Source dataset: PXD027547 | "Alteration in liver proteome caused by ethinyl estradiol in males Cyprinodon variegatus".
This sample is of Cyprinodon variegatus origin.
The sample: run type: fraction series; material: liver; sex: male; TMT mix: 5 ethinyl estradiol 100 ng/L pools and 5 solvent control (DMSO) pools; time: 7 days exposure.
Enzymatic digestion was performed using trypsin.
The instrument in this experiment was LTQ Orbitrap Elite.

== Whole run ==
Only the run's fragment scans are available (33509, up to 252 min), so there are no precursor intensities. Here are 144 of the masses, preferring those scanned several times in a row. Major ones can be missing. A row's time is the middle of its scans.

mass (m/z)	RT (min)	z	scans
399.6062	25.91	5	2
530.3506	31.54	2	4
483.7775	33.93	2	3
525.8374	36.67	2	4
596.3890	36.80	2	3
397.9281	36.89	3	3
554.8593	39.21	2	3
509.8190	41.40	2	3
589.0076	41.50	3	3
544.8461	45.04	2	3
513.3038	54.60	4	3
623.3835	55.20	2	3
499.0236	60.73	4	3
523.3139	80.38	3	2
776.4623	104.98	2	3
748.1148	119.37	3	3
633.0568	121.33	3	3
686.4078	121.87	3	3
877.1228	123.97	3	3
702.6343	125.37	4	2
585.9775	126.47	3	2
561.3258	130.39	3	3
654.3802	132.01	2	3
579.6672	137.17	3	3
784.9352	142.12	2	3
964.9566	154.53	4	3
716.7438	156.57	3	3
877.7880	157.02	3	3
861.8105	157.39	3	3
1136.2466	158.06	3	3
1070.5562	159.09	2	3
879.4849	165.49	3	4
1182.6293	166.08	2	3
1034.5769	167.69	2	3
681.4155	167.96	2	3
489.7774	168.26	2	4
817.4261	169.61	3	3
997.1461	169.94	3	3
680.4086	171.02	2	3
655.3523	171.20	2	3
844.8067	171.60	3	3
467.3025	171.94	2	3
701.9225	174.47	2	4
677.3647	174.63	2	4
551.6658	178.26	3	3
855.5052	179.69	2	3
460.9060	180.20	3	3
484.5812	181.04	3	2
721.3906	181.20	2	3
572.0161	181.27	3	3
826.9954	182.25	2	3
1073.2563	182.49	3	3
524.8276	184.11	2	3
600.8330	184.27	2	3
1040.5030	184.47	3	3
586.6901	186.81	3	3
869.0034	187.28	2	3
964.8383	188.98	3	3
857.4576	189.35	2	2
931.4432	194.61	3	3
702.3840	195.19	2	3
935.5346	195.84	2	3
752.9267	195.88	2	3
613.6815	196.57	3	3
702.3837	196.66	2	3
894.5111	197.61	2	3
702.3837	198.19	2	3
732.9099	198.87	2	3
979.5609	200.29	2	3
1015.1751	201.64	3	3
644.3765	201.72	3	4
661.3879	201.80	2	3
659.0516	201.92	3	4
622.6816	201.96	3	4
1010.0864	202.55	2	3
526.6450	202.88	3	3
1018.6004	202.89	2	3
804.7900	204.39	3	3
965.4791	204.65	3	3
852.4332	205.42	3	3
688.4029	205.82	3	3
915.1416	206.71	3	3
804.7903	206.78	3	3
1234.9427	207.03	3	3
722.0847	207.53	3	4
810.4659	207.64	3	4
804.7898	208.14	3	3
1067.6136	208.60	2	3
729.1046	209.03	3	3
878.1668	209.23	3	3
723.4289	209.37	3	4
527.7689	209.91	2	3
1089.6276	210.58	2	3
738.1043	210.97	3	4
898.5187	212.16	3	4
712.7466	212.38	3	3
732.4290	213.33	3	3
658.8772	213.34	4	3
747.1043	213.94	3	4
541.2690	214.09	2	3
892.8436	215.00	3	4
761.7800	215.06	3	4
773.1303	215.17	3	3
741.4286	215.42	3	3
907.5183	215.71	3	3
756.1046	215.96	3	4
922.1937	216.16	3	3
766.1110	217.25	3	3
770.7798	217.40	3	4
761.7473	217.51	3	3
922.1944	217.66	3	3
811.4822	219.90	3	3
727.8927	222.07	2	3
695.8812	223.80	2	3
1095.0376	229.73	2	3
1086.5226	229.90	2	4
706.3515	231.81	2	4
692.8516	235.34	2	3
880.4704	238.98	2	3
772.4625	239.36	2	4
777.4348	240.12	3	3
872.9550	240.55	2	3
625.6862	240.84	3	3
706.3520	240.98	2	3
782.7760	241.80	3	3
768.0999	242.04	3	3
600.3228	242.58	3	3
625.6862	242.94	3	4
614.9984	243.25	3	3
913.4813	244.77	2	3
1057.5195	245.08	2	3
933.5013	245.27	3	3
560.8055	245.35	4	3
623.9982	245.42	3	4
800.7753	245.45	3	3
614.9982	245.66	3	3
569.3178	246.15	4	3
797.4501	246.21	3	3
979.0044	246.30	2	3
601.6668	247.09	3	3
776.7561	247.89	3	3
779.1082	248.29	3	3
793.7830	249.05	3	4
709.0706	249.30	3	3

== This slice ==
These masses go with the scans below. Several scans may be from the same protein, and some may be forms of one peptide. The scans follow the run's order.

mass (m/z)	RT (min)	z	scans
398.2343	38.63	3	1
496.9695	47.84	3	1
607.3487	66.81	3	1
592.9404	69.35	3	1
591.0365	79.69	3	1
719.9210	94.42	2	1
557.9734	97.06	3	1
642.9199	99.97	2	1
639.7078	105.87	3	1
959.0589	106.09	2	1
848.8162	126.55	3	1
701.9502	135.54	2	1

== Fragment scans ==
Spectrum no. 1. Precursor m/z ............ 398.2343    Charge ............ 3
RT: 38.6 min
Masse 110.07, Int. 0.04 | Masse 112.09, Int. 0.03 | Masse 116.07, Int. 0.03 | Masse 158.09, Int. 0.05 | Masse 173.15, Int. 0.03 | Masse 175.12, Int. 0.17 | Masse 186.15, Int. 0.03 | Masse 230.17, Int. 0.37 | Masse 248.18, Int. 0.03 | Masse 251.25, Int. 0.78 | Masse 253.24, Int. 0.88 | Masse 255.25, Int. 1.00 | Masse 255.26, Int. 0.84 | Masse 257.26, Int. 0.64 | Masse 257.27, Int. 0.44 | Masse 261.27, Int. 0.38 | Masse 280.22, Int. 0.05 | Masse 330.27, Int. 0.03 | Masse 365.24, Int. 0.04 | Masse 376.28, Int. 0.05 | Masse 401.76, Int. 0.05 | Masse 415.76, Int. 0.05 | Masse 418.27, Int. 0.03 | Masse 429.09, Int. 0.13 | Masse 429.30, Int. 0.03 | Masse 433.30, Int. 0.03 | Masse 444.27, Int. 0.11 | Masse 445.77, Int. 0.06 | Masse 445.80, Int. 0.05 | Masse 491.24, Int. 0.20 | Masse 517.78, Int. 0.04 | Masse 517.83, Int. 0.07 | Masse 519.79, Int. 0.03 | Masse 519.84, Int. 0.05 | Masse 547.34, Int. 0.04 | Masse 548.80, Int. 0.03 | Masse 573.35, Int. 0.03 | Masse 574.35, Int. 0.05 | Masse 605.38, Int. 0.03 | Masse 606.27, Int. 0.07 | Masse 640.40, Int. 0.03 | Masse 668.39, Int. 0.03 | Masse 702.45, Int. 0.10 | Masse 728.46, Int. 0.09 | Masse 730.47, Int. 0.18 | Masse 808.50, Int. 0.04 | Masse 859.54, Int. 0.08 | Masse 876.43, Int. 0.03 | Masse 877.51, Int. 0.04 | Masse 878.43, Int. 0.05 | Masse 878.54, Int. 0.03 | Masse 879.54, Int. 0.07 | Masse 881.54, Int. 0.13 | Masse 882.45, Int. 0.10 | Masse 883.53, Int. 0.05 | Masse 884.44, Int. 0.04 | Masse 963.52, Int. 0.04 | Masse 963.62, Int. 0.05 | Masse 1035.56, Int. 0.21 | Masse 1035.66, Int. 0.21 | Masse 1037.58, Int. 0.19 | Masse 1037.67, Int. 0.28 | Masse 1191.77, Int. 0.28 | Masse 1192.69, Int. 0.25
Suggested sequence: [TMT6plex]-K[TMT6plex]DGAGMR (fairly high)
Fragment assignments: 112.09 imm R-NH3, 158.09 y1-NH3, 175.12 y1, 230.17 whole tag, 415.76 b4^2, 444.27 b5^2, 491.24 y5, 606.27 y6, 702.45 b2, 1192.69 p

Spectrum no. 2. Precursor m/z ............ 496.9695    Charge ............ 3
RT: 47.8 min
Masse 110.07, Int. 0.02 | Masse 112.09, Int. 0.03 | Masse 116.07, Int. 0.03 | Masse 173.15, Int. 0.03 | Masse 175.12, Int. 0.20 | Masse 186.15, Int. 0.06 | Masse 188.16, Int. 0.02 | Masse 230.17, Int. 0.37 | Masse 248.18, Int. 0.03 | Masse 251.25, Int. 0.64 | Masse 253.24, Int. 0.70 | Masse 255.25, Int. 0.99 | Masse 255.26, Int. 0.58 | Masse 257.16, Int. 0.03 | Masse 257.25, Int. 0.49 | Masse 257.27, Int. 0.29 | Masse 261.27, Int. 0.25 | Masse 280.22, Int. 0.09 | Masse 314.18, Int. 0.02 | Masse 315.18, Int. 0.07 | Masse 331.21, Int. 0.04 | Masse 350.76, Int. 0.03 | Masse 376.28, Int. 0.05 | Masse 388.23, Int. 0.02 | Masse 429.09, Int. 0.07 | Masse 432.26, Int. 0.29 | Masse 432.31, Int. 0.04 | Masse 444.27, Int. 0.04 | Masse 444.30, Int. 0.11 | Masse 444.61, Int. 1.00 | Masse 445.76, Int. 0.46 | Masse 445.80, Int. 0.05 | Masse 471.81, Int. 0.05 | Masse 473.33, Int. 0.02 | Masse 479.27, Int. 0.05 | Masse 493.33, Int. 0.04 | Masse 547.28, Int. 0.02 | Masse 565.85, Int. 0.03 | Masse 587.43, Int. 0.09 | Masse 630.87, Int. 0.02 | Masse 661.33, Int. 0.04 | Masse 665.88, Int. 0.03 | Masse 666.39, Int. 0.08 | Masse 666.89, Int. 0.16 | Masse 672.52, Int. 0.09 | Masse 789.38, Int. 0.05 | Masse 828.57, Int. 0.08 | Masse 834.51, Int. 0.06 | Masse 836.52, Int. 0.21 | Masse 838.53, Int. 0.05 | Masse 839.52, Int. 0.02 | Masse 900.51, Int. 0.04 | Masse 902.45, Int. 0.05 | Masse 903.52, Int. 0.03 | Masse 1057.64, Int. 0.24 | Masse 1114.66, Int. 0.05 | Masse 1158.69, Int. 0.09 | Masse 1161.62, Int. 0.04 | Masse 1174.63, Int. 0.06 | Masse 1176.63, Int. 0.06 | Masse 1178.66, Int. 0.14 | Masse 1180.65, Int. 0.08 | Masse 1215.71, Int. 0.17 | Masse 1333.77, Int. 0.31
Suggested sequence: [TMT6plex]-K[TMT6plex]IQNDTGVR (high)
Fragment assignments: 112.09 imm R-NH3, 175.12 y1, 230.17 whole tag, 257.16 y2-NH3, 314.18 y3-NH3, 331.21 y3, 350.76 b2^2, 432.26 y4, 471.81 b4^2, 547.28 y5, 587.43 b1, 661.33 y6, 672.52 a2, 789.38 y7, 828.57 b3, 1057.64 b5, 1158.69 b6, 1215.71 b7

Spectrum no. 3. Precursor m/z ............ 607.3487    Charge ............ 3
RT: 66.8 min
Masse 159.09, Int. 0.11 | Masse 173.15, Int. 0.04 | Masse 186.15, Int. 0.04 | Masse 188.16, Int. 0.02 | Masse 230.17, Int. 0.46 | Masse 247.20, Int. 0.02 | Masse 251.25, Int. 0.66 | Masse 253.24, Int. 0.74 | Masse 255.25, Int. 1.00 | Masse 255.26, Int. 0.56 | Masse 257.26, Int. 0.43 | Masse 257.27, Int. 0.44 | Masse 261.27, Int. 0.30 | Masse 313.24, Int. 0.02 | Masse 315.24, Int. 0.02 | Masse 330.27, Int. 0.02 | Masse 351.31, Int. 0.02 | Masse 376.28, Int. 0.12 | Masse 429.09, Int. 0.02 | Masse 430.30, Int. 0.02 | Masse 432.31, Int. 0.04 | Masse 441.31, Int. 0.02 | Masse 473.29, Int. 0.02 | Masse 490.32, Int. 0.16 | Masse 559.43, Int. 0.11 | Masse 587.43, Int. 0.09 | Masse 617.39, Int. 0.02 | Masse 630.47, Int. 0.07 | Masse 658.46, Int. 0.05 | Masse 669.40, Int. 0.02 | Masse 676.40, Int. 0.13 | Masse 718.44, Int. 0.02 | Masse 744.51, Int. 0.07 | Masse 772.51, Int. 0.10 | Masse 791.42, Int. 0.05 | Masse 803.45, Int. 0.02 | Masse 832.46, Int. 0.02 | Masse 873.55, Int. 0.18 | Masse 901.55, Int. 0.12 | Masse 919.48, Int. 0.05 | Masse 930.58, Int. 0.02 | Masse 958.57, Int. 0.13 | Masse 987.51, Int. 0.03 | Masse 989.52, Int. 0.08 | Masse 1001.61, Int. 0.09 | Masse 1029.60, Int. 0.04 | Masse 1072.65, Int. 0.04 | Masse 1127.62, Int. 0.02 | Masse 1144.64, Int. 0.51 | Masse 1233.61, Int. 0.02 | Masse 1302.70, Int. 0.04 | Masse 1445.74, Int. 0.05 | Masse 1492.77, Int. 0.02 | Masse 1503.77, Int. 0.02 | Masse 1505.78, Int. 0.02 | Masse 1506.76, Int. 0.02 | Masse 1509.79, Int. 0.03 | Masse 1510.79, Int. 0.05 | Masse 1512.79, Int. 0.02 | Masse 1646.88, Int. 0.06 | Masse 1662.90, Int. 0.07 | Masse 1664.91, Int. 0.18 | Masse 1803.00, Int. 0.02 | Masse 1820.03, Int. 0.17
Suggested sequence: [TMT6plex]-K[TMT6plex]ANEGADWNK[TMT6plex] (high)
Fragment assignments: 159.09 imm W, 230.17 whole tag, 376.28 y1, 473.29 y2-NH3, 490.32 y2, 559.43 a1, 587.43 b1, 630.47 a2, 658.46 b2, 676.40 y3, 744.51 a3, 772.51 b3, 791.42 y4, 873.55 a4, 901.55 b4, 919.48 y6, 930.58 a5, 958.57 b5, 1001.61 a6, 1029.60 b6, 1127.62 b7-NH3, 1144.64 b7, 1233.61 y9, 1820.03 p

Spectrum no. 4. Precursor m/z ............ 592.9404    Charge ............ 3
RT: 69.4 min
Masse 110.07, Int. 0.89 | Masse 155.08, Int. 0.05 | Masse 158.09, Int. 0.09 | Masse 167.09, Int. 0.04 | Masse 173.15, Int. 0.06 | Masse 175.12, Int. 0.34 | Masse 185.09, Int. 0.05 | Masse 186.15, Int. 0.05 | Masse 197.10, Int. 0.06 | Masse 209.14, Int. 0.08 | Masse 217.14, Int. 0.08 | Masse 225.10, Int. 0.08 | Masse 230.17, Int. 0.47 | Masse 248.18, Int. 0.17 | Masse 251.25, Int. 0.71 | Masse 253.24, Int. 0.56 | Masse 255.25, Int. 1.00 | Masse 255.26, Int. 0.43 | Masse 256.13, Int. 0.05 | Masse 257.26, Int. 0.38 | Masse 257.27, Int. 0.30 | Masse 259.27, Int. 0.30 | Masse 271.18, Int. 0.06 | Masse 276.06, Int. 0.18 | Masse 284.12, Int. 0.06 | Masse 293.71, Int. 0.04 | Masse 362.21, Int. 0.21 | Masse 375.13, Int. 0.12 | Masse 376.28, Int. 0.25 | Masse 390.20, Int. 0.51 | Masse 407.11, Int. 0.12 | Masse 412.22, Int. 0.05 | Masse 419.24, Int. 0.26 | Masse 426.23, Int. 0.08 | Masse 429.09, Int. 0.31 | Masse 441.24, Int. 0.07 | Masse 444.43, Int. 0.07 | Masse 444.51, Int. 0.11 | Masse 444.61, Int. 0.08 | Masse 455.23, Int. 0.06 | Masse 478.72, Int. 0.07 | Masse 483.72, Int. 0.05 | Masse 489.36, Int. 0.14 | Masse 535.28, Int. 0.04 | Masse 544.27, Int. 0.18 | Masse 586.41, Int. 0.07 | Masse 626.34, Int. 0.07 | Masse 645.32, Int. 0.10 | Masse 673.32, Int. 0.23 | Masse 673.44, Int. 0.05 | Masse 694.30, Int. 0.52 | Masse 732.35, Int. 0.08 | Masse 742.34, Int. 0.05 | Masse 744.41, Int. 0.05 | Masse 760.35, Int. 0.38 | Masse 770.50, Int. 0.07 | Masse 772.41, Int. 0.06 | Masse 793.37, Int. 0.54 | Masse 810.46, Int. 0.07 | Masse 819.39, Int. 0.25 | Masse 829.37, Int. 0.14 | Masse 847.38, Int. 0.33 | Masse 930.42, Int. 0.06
Suggested sequence: [TMT6plex]-C[Carbamidomethyl]PGESSHVC[Carbamidomethyl]DMIR (high)
Fragment assignments: 110.07 imm H, 158.09 y1-NH3, 175.12 y1, 230.17 whole tag, 271.18 y2-NH3, 284.12 int. PGE, 362.21 a1, 375.13 int. VC[Carbamidomethyl]D, 390.20 b1, 407.11 int. C[Carbamidomethyl]DM, 419.24 y3, 483.72 b7-H2O^2, 544.27 b3, 645.32 a4, 673.32 b4, 694.30 y5, 742.34 b5-H2O, 760.35 b5, 793.37 y6, 819.39 a6, 829.37 b6-H2O, 847.38 b6, 930.42 y7

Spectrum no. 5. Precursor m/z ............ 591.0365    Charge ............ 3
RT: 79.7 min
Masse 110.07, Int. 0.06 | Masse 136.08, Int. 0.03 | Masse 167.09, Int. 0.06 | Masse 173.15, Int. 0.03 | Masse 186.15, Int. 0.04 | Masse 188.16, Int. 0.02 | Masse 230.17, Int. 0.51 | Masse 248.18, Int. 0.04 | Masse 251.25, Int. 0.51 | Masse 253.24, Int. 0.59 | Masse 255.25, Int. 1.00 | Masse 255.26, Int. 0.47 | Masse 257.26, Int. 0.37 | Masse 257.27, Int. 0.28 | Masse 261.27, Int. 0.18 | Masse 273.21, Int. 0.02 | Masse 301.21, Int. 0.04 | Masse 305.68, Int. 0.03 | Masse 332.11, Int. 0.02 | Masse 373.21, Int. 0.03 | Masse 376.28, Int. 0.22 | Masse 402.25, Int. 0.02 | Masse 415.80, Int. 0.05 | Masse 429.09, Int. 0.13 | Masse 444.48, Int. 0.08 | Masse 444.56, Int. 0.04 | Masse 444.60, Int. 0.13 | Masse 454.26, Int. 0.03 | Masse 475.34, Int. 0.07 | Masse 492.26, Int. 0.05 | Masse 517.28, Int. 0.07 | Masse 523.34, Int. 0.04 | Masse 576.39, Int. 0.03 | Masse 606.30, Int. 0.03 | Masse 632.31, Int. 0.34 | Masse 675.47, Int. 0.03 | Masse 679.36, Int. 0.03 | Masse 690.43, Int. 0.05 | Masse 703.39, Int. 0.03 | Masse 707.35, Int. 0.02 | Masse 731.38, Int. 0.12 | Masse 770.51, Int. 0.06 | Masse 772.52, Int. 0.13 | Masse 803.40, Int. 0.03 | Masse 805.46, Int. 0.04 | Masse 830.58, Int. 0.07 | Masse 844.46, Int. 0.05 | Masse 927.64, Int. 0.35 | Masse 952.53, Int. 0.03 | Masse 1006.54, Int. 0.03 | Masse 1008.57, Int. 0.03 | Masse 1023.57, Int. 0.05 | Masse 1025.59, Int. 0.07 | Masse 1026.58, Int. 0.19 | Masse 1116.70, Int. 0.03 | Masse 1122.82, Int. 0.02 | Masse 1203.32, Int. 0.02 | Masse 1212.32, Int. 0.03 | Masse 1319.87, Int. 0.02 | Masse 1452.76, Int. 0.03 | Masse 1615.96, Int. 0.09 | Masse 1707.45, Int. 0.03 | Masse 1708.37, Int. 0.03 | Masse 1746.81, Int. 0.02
Suggested sequence: no peptide assigned

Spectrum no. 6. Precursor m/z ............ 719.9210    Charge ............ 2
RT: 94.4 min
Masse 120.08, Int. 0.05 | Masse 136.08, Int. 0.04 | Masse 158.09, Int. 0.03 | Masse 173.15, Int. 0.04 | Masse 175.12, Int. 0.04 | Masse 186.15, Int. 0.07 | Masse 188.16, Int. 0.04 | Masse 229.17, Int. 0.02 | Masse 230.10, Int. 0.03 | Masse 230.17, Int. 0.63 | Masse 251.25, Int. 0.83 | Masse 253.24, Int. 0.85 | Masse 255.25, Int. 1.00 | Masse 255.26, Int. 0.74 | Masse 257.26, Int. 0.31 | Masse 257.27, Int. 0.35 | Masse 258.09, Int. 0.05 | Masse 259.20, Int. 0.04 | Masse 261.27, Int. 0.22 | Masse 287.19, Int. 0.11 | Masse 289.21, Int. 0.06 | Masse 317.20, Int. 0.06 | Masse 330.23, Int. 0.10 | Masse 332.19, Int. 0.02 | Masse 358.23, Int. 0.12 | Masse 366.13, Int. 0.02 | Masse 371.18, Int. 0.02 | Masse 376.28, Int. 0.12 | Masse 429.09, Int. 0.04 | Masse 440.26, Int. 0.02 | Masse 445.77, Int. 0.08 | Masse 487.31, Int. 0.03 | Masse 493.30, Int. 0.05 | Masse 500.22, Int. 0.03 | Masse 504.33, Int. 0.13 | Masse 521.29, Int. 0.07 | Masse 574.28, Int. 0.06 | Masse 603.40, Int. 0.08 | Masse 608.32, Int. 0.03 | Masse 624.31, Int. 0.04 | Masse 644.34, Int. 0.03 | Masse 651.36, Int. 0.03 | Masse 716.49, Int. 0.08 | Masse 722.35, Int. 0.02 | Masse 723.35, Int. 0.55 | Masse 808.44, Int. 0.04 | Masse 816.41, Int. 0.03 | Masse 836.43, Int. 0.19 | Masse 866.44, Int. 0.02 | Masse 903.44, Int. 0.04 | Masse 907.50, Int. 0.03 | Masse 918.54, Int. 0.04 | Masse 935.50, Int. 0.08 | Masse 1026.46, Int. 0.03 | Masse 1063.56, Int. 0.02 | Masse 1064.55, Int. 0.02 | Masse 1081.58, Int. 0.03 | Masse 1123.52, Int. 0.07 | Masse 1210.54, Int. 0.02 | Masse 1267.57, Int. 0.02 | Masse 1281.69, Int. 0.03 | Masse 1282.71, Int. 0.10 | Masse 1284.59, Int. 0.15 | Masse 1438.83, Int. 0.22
Suggested sequence: [TMT6plex]-GAYSDLVQK[TMT6plex] (high)
Fragment assignments: 136.08 imm Y, 230.17 whole tag, 259.20 a1, 287.19 b1, 330.23 a2, 358.23 b2, 366.13 int. YSD, 376.28 y1, 487.31 y2-NH3, 493.30 a3, 504.33 y2, 521.29 b3, 603.40 y3, 608.32 b4, 716.49 y4, 723.35 b5, 808.44 a6, 836.43 b6, 935.50 b7, 1063.56 b8, 1438.83 p

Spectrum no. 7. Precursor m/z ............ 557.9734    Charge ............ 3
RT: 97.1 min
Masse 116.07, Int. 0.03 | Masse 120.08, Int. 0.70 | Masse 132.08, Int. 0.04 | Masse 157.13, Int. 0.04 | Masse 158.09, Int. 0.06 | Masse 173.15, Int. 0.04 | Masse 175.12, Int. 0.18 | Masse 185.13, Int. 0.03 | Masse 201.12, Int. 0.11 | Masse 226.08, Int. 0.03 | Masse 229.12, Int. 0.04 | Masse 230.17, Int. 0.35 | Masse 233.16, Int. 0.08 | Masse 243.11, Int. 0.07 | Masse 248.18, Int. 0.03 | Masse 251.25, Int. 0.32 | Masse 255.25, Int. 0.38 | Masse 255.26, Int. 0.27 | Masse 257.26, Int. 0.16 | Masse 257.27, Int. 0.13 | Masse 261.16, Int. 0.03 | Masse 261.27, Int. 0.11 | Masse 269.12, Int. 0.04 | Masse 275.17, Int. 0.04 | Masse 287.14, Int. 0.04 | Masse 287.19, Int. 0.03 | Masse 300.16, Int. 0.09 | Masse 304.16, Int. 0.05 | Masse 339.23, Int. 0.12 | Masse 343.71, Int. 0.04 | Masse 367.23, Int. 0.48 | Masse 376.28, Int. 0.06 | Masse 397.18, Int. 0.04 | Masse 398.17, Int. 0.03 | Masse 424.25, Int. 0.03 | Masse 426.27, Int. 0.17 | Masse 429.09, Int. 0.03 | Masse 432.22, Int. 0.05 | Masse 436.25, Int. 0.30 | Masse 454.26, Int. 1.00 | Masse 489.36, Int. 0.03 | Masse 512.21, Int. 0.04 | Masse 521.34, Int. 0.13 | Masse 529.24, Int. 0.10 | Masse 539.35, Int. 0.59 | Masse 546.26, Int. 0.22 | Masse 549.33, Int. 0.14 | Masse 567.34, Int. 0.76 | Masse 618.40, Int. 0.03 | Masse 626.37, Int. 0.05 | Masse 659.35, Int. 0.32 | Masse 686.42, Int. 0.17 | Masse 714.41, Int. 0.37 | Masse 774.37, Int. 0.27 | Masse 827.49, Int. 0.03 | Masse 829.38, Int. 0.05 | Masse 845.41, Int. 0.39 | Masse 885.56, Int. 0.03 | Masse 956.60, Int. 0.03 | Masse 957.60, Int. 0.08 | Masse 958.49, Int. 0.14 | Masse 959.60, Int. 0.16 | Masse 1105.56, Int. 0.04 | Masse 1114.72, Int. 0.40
Suggested sequence: [TMT6plex]-HSLFLADINQER (high)
Fragment assignments: 120.08 imm F, 157.13 int. LA-CO, 158.09 y1-NH3, 175.12 y1, 185.13 int. LA, 201.12 int. SL, 229.12 int. DI, 230.17 whole tag, 233.16 int. LF-CO, 243.11 int. NQ, 261.16 int. LF, 275.17 b3-H2O^2, 287.14 y2-NH3, 300.16 int. LAD, 304.16 y2, 339.23 a1, 367.23 b1, 426.27 a2, 432.22 y3, 436.25 b2-H2O, 454.26 b2, 529.24 y4-NH3, 539.35 a3, 546.26 y4, 549.33 b3-H2O, 567.34 b3, 659.35 y5, 686.42 a4, 714.41 b4, 774.37 y6, 827.49 b5, 845.41 y7, 958.49 y8, 1105.56 y9

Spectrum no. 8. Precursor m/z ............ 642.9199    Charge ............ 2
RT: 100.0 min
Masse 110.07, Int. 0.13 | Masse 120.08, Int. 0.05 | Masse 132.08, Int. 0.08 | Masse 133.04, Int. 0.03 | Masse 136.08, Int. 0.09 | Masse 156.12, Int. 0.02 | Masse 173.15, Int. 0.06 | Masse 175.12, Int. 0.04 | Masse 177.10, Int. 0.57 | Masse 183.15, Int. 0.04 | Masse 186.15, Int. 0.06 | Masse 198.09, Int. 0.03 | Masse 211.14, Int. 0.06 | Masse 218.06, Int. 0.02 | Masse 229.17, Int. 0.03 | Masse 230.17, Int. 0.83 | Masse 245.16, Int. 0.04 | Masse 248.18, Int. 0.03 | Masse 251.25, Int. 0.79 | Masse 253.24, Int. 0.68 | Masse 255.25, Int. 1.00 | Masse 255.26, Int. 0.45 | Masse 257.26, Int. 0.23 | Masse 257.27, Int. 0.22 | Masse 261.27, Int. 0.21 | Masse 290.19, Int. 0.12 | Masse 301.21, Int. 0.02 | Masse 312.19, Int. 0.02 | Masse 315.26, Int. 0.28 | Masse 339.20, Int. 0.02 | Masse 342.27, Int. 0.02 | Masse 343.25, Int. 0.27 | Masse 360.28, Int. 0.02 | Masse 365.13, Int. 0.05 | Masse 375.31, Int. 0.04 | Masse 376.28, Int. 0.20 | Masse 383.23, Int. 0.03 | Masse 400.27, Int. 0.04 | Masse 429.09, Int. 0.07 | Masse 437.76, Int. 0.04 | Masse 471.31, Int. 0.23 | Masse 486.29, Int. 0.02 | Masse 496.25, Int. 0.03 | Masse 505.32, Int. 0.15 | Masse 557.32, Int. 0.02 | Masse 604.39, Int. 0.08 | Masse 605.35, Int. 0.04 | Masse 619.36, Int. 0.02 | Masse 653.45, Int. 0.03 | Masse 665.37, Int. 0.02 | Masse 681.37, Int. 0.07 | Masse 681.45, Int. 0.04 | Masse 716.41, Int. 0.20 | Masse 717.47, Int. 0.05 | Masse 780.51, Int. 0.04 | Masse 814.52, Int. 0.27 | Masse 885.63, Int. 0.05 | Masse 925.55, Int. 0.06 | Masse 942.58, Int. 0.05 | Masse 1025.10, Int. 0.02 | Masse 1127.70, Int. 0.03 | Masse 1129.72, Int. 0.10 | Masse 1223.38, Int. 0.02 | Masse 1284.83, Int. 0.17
Suggested sequence: [TMT6plex]-IQPLVEK[TMT6plex] (high)
Fragment assignments: 230.17 whole tag, 315.26 a1, 343.25 b1, 376.28 y1, 471.31 b2, 505.32 y2, 604.39 y3, 653.45 a4, 681.45 b4, 717.47 y4, 780.51 b5, 814.52 y5, 925.55 y6-NH3, 942.58 y6, 1284.83 p

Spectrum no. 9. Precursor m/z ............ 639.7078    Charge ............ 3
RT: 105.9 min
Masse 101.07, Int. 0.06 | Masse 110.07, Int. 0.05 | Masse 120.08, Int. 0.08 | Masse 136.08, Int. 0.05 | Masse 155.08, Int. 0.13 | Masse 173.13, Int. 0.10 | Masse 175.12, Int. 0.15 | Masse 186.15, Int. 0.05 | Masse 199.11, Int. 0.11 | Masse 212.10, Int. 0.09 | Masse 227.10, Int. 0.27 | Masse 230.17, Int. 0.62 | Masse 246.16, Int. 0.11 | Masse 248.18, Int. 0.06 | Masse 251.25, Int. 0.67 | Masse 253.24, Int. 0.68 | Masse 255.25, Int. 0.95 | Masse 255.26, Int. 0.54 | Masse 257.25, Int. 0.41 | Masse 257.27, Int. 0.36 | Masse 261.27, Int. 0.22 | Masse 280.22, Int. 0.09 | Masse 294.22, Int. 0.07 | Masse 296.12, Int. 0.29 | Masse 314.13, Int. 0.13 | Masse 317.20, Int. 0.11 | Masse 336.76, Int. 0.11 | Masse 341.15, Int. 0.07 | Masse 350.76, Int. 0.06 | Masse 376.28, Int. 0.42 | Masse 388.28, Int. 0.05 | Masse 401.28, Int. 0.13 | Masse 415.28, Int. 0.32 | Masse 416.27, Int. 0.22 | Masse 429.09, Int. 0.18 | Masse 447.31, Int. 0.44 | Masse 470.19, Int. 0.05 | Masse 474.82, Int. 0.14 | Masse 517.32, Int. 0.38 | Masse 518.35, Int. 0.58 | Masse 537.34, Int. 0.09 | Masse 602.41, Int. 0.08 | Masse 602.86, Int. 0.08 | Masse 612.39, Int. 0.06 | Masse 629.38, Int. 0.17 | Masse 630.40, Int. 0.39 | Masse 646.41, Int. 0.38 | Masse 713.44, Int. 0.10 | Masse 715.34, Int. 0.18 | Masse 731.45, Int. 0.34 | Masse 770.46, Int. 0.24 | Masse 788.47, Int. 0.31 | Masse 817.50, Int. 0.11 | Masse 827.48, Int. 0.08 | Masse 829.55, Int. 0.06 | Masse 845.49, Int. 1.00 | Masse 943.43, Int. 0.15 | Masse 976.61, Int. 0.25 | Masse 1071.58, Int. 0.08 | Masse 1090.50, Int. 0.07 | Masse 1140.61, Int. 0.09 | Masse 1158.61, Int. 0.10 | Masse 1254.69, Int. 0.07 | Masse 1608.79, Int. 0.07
Suggested sequence: [TMT6plex]-SVTLTGGPESIQAAK[TMT6plex] (high)
Fragment assignments: 101.07 imm Q, 212.10 int. GGP, 230.17 whole tag, 296.12 int. PES-H2O, 314.13 int. PES, 317.20 b1, 341.15 int. GGPE, 376.28 y1, 388.28 a2, 416.27 b2, 447.31 y2, 517.32 b3, 518.35 y3, 602.41 a4, 612.39 b4-H2O, 629.38 y4-NH3, 630.40 b4, 646.41 y4, 713.44 b5-H2O, 731.45 b5, 770.46 b6-H2O, 788.47 b6, 817.50 a7, 827.48 b7-H2O, 845.49 b7, 1071.58 b9, 1140.61 b10-H2O
Likely co-fragmented peptide: [TMT6plex]-K[TMT6plex]IEFPMPNEEAR/3 at m/z 640.35, with 175.12 y1, 246.16 y2, 715.34 y6, 829.55 b3, 943.43 y8, 1090.50 y9

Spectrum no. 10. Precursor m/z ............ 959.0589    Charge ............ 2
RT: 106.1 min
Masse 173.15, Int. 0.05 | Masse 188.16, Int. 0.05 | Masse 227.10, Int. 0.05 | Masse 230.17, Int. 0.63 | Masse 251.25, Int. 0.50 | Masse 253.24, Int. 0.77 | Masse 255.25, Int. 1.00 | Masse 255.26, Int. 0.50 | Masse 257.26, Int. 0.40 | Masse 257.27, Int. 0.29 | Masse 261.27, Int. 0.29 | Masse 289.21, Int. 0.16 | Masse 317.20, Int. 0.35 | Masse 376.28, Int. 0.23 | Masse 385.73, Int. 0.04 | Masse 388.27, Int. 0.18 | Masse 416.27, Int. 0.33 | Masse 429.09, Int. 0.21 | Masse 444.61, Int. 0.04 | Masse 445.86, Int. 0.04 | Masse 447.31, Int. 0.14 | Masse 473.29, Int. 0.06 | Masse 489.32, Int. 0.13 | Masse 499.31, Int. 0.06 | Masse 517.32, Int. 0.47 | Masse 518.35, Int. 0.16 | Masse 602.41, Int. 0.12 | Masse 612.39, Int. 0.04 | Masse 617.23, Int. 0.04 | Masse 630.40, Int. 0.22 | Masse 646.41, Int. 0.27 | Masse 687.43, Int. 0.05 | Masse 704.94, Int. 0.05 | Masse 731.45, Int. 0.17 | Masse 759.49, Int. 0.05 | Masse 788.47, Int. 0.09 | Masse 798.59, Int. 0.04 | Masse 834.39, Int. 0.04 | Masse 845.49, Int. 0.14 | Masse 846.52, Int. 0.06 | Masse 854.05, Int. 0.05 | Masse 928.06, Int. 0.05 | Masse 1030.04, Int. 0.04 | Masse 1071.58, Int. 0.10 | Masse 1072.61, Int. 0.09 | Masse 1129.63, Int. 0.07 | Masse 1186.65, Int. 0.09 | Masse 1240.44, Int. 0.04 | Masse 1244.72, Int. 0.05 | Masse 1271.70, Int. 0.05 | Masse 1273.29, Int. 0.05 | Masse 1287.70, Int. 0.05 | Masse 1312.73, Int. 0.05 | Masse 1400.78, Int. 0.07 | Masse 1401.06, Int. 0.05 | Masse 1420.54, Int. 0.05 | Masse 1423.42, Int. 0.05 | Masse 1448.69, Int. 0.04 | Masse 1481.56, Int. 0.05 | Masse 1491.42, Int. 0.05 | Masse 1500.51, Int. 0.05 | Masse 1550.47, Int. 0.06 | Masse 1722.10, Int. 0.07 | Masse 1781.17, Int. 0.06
The same neutral mass as scan 9, in a different charge state and at about the same time. Shared peaks include scan 9's b5, b6, b7, b9, y1, y2, y3 and y4.
Suggested sequence: [TMT6plex]-SVTLTGGPESIQAAK[TMT6plex] (high)
Fragment assignments: 230.17 whole tag, 289.21 a1, 317.20 b1, 376.28 y1, 388.27 a2, 416.27 b2, 447.31 y2, 489.32 a3, 499.31 b3-H2O, 517.32 b3, 518.35 y3, 602.41 a4, 612.39 b4-H2O, 630.40 b4, 646.41 y4, 731.45 b5, 759.49 y5, 788.47 b6, 845.49 b7, 846.52 y6, 1071.58 b9, 1072.61 y8, 1129.63 y9, 1186.65 y10, 1271.70 b11, 1287.70 y11, 1400.78 y12

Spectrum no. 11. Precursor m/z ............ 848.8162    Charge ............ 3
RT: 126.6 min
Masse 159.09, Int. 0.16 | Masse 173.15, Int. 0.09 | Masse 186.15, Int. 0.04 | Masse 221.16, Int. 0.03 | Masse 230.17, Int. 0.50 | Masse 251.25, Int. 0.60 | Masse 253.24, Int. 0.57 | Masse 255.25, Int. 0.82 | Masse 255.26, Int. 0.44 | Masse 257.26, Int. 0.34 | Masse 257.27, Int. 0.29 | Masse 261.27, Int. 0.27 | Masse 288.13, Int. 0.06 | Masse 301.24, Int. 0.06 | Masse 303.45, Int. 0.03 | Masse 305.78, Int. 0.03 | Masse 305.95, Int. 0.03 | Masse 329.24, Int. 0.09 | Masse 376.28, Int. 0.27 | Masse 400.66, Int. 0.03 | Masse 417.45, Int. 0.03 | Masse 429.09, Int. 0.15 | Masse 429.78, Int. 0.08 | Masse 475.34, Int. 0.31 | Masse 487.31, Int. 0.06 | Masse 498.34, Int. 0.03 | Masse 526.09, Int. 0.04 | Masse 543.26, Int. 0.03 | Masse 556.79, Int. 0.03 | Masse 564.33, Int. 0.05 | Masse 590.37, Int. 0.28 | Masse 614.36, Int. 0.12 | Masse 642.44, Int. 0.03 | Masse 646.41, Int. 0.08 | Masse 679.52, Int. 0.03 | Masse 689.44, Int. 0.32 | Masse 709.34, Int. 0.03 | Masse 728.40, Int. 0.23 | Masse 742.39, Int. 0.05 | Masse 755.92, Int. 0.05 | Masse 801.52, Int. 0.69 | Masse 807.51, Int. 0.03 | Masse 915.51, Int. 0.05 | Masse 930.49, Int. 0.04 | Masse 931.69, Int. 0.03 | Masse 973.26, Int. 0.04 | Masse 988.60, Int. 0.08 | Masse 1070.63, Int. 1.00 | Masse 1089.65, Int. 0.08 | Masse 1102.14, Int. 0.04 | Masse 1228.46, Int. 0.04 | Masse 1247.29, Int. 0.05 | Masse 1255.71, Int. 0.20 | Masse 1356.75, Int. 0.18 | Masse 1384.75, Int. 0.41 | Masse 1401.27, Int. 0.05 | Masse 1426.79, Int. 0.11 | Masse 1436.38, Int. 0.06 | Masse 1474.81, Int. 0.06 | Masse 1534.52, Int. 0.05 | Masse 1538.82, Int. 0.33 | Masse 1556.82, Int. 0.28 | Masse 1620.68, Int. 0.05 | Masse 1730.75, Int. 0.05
Suggested sequence: [TMT6plex]-VK[TMT6plex]DGPNGQEATWIVDVK[TMT6plex] as its M+1 isotope (fairly high)
Fragment assignments: 159.09 imm W, 230.17 whole tag, 301.24 a1, 329.24 b1, 376.28 y1, 429.78 b4^2, 475.34 y2, 590.37 y3, 689.44 y4, 801.52 b3, 988.60 y6, 1089.65 y7, 1474.81 y11, 1538.82 b11-NH3

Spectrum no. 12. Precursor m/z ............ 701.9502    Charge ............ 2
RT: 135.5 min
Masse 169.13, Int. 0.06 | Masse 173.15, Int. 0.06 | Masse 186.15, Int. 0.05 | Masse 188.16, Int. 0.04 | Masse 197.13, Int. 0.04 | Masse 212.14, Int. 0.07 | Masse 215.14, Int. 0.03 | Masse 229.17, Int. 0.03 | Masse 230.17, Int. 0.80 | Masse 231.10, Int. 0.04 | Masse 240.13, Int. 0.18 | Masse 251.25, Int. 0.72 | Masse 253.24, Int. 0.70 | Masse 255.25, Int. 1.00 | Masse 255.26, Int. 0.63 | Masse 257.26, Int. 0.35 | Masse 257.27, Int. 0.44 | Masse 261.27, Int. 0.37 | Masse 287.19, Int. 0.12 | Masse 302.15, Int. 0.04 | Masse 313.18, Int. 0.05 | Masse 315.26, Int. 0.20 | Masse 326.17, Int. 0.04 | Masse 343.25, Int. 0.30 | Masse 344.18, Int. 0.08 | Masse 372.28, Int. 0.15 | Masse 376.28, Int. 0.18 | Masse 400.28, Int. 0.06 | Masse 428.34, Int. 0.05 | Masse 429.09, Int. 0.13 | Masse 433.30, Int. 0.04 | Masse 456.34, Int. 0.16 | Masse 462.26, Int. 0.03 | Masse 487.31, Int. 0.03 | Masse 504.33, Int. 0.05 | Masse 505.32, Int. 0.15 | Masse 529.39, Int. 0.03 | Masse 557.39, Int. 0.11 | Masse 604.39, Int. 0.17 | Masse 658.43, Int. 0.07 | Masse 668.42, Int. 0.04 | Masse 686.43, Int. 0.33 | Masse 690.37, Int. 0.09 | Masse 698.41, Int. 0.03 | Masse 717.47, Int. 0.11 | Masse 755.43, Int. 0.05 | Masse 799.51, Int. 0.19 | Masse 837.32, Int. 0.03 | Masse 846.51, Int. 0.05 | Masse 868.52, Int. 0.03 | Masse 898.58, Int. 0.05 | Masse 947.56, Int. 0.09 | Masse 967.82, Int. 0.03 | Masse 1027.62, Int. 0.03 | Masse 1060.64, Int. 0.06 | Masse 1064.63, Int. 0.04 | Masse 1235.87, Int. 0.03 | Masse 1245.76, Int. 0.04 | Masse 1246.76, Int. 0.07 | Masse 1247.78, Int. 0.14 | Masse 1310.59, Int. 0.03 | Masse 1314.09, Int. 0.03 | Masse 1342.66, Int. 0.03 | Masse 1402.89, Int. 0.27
Suggested sequence: [TMT6plex]-LLTEIVEK[TMT6plex] (high)
Fragment assignments: 230.17 whole tag, 315.26 a1, 326.17 int. LTE-H2O, 343.25 b1, 344.18 int. LTE, 376.28 y1, 428.34 a2, 456.34 b2, 487.31 y2-H2O, 505.32 y2, 529.39 a3, 557.39 b3, 604.39 y3, 658.43 a4, 668.42 b4-H2O, 686.43 b4, 717.47 y4, 799.51 b5, 846.51 y5, 898.58 b6, 947.56 y6, 1027.62 b7, 1060.64 y7, 1402.89 p

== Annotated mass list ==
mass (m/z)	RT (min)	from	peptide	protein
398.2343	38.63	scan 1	[TMT6plex]-K[TMT6plex]DGAGMR	SERPINE1 mRNA binding protein 1a (A0A3Q2FRG1)
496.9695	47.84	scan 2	[TMT6plex]-K[TMT6plex]IQNDTGVR	Far upstream element (FUSE) binding protein 1 (A0A3Q2FW85)
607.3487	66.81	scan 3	[TMT6plex]-K[TMT6plex]ANEGADWNK[TMT6plex]	SERPINE1 mRNA binding protein 1a (A0A3Q2FRG1)
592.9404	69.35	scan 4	[TMT6plex]-C[Carbamidomethyl]PGESSHVC[Carbamidomethyl]DMIR	Palmitoyl-protein thioesterase 1 (A0A3Q2EBQ6)
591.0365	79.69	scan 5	unknown	-
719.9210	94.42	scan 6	[TMT6plex]-GAYSDLVQK[TMT6plex]	Palmitoyl-protein thioesterase 1 (A0A3Q2EBQ6)
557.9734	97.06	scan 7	[TMT6plex]-HSLFLADINQER	Palmitoyl-protein thioesterase 1 (A0A3Q2EBQ6)
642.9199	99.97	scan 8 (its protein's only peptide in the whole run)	[TMT6plex]-IQPLVEK[TMT6plex]	Antifreeze protein type IV (A0A3Q2EI03) (rests on one peptide)
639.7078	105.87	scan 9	[TMT6plex]-SVTLTGGPESIQAAK[TMT6plex]	Far upstream element (FUSE) binding protein 1 (A0A3Q2FW85)
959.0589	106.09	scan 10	[TMT6plex]-SVTLTGGPESIQAAK[TMT6plex]	Far upstream element (FUSE) binding protein 1 (A0A3Q2FW85)
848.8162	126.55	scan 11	[TMT6plex]-VK[TMT6plex]DGPNGQEATWIVDVK[TMT6plex] as its M+1 isotope	Sterol carrier protein 2b (A0A3Q2GC28)
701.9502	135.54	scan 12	[TMT6plex]-LLTEIVEK[TMT6plex]	Far upstream element (FUSE) binding protein 1 (A0A3Q2FW85)

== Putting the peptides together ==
- Scans 1 and 3: 2 peptides of SERPINE1 mRNA binding protein 1a (A0A3Q2FRG1). These scans cover residues 85-91 and 281-290 of its 392 residues.
- Scans 2, 9, 10 and 12: 3 peptides of Far upstream element (FUSE) binding protein 1 (A0A3Q2FW85). These scans cover residues 134-148, 150-157 and 286-294 of its 656 residues.
- Scans 4, 6 and 7: 3 peptides of Palmitoyl-protein thioesterase 1 (A0A3Q2EBQ6). These scans cover residues 149-161, 167-175 and 195-206 of its 303 residues.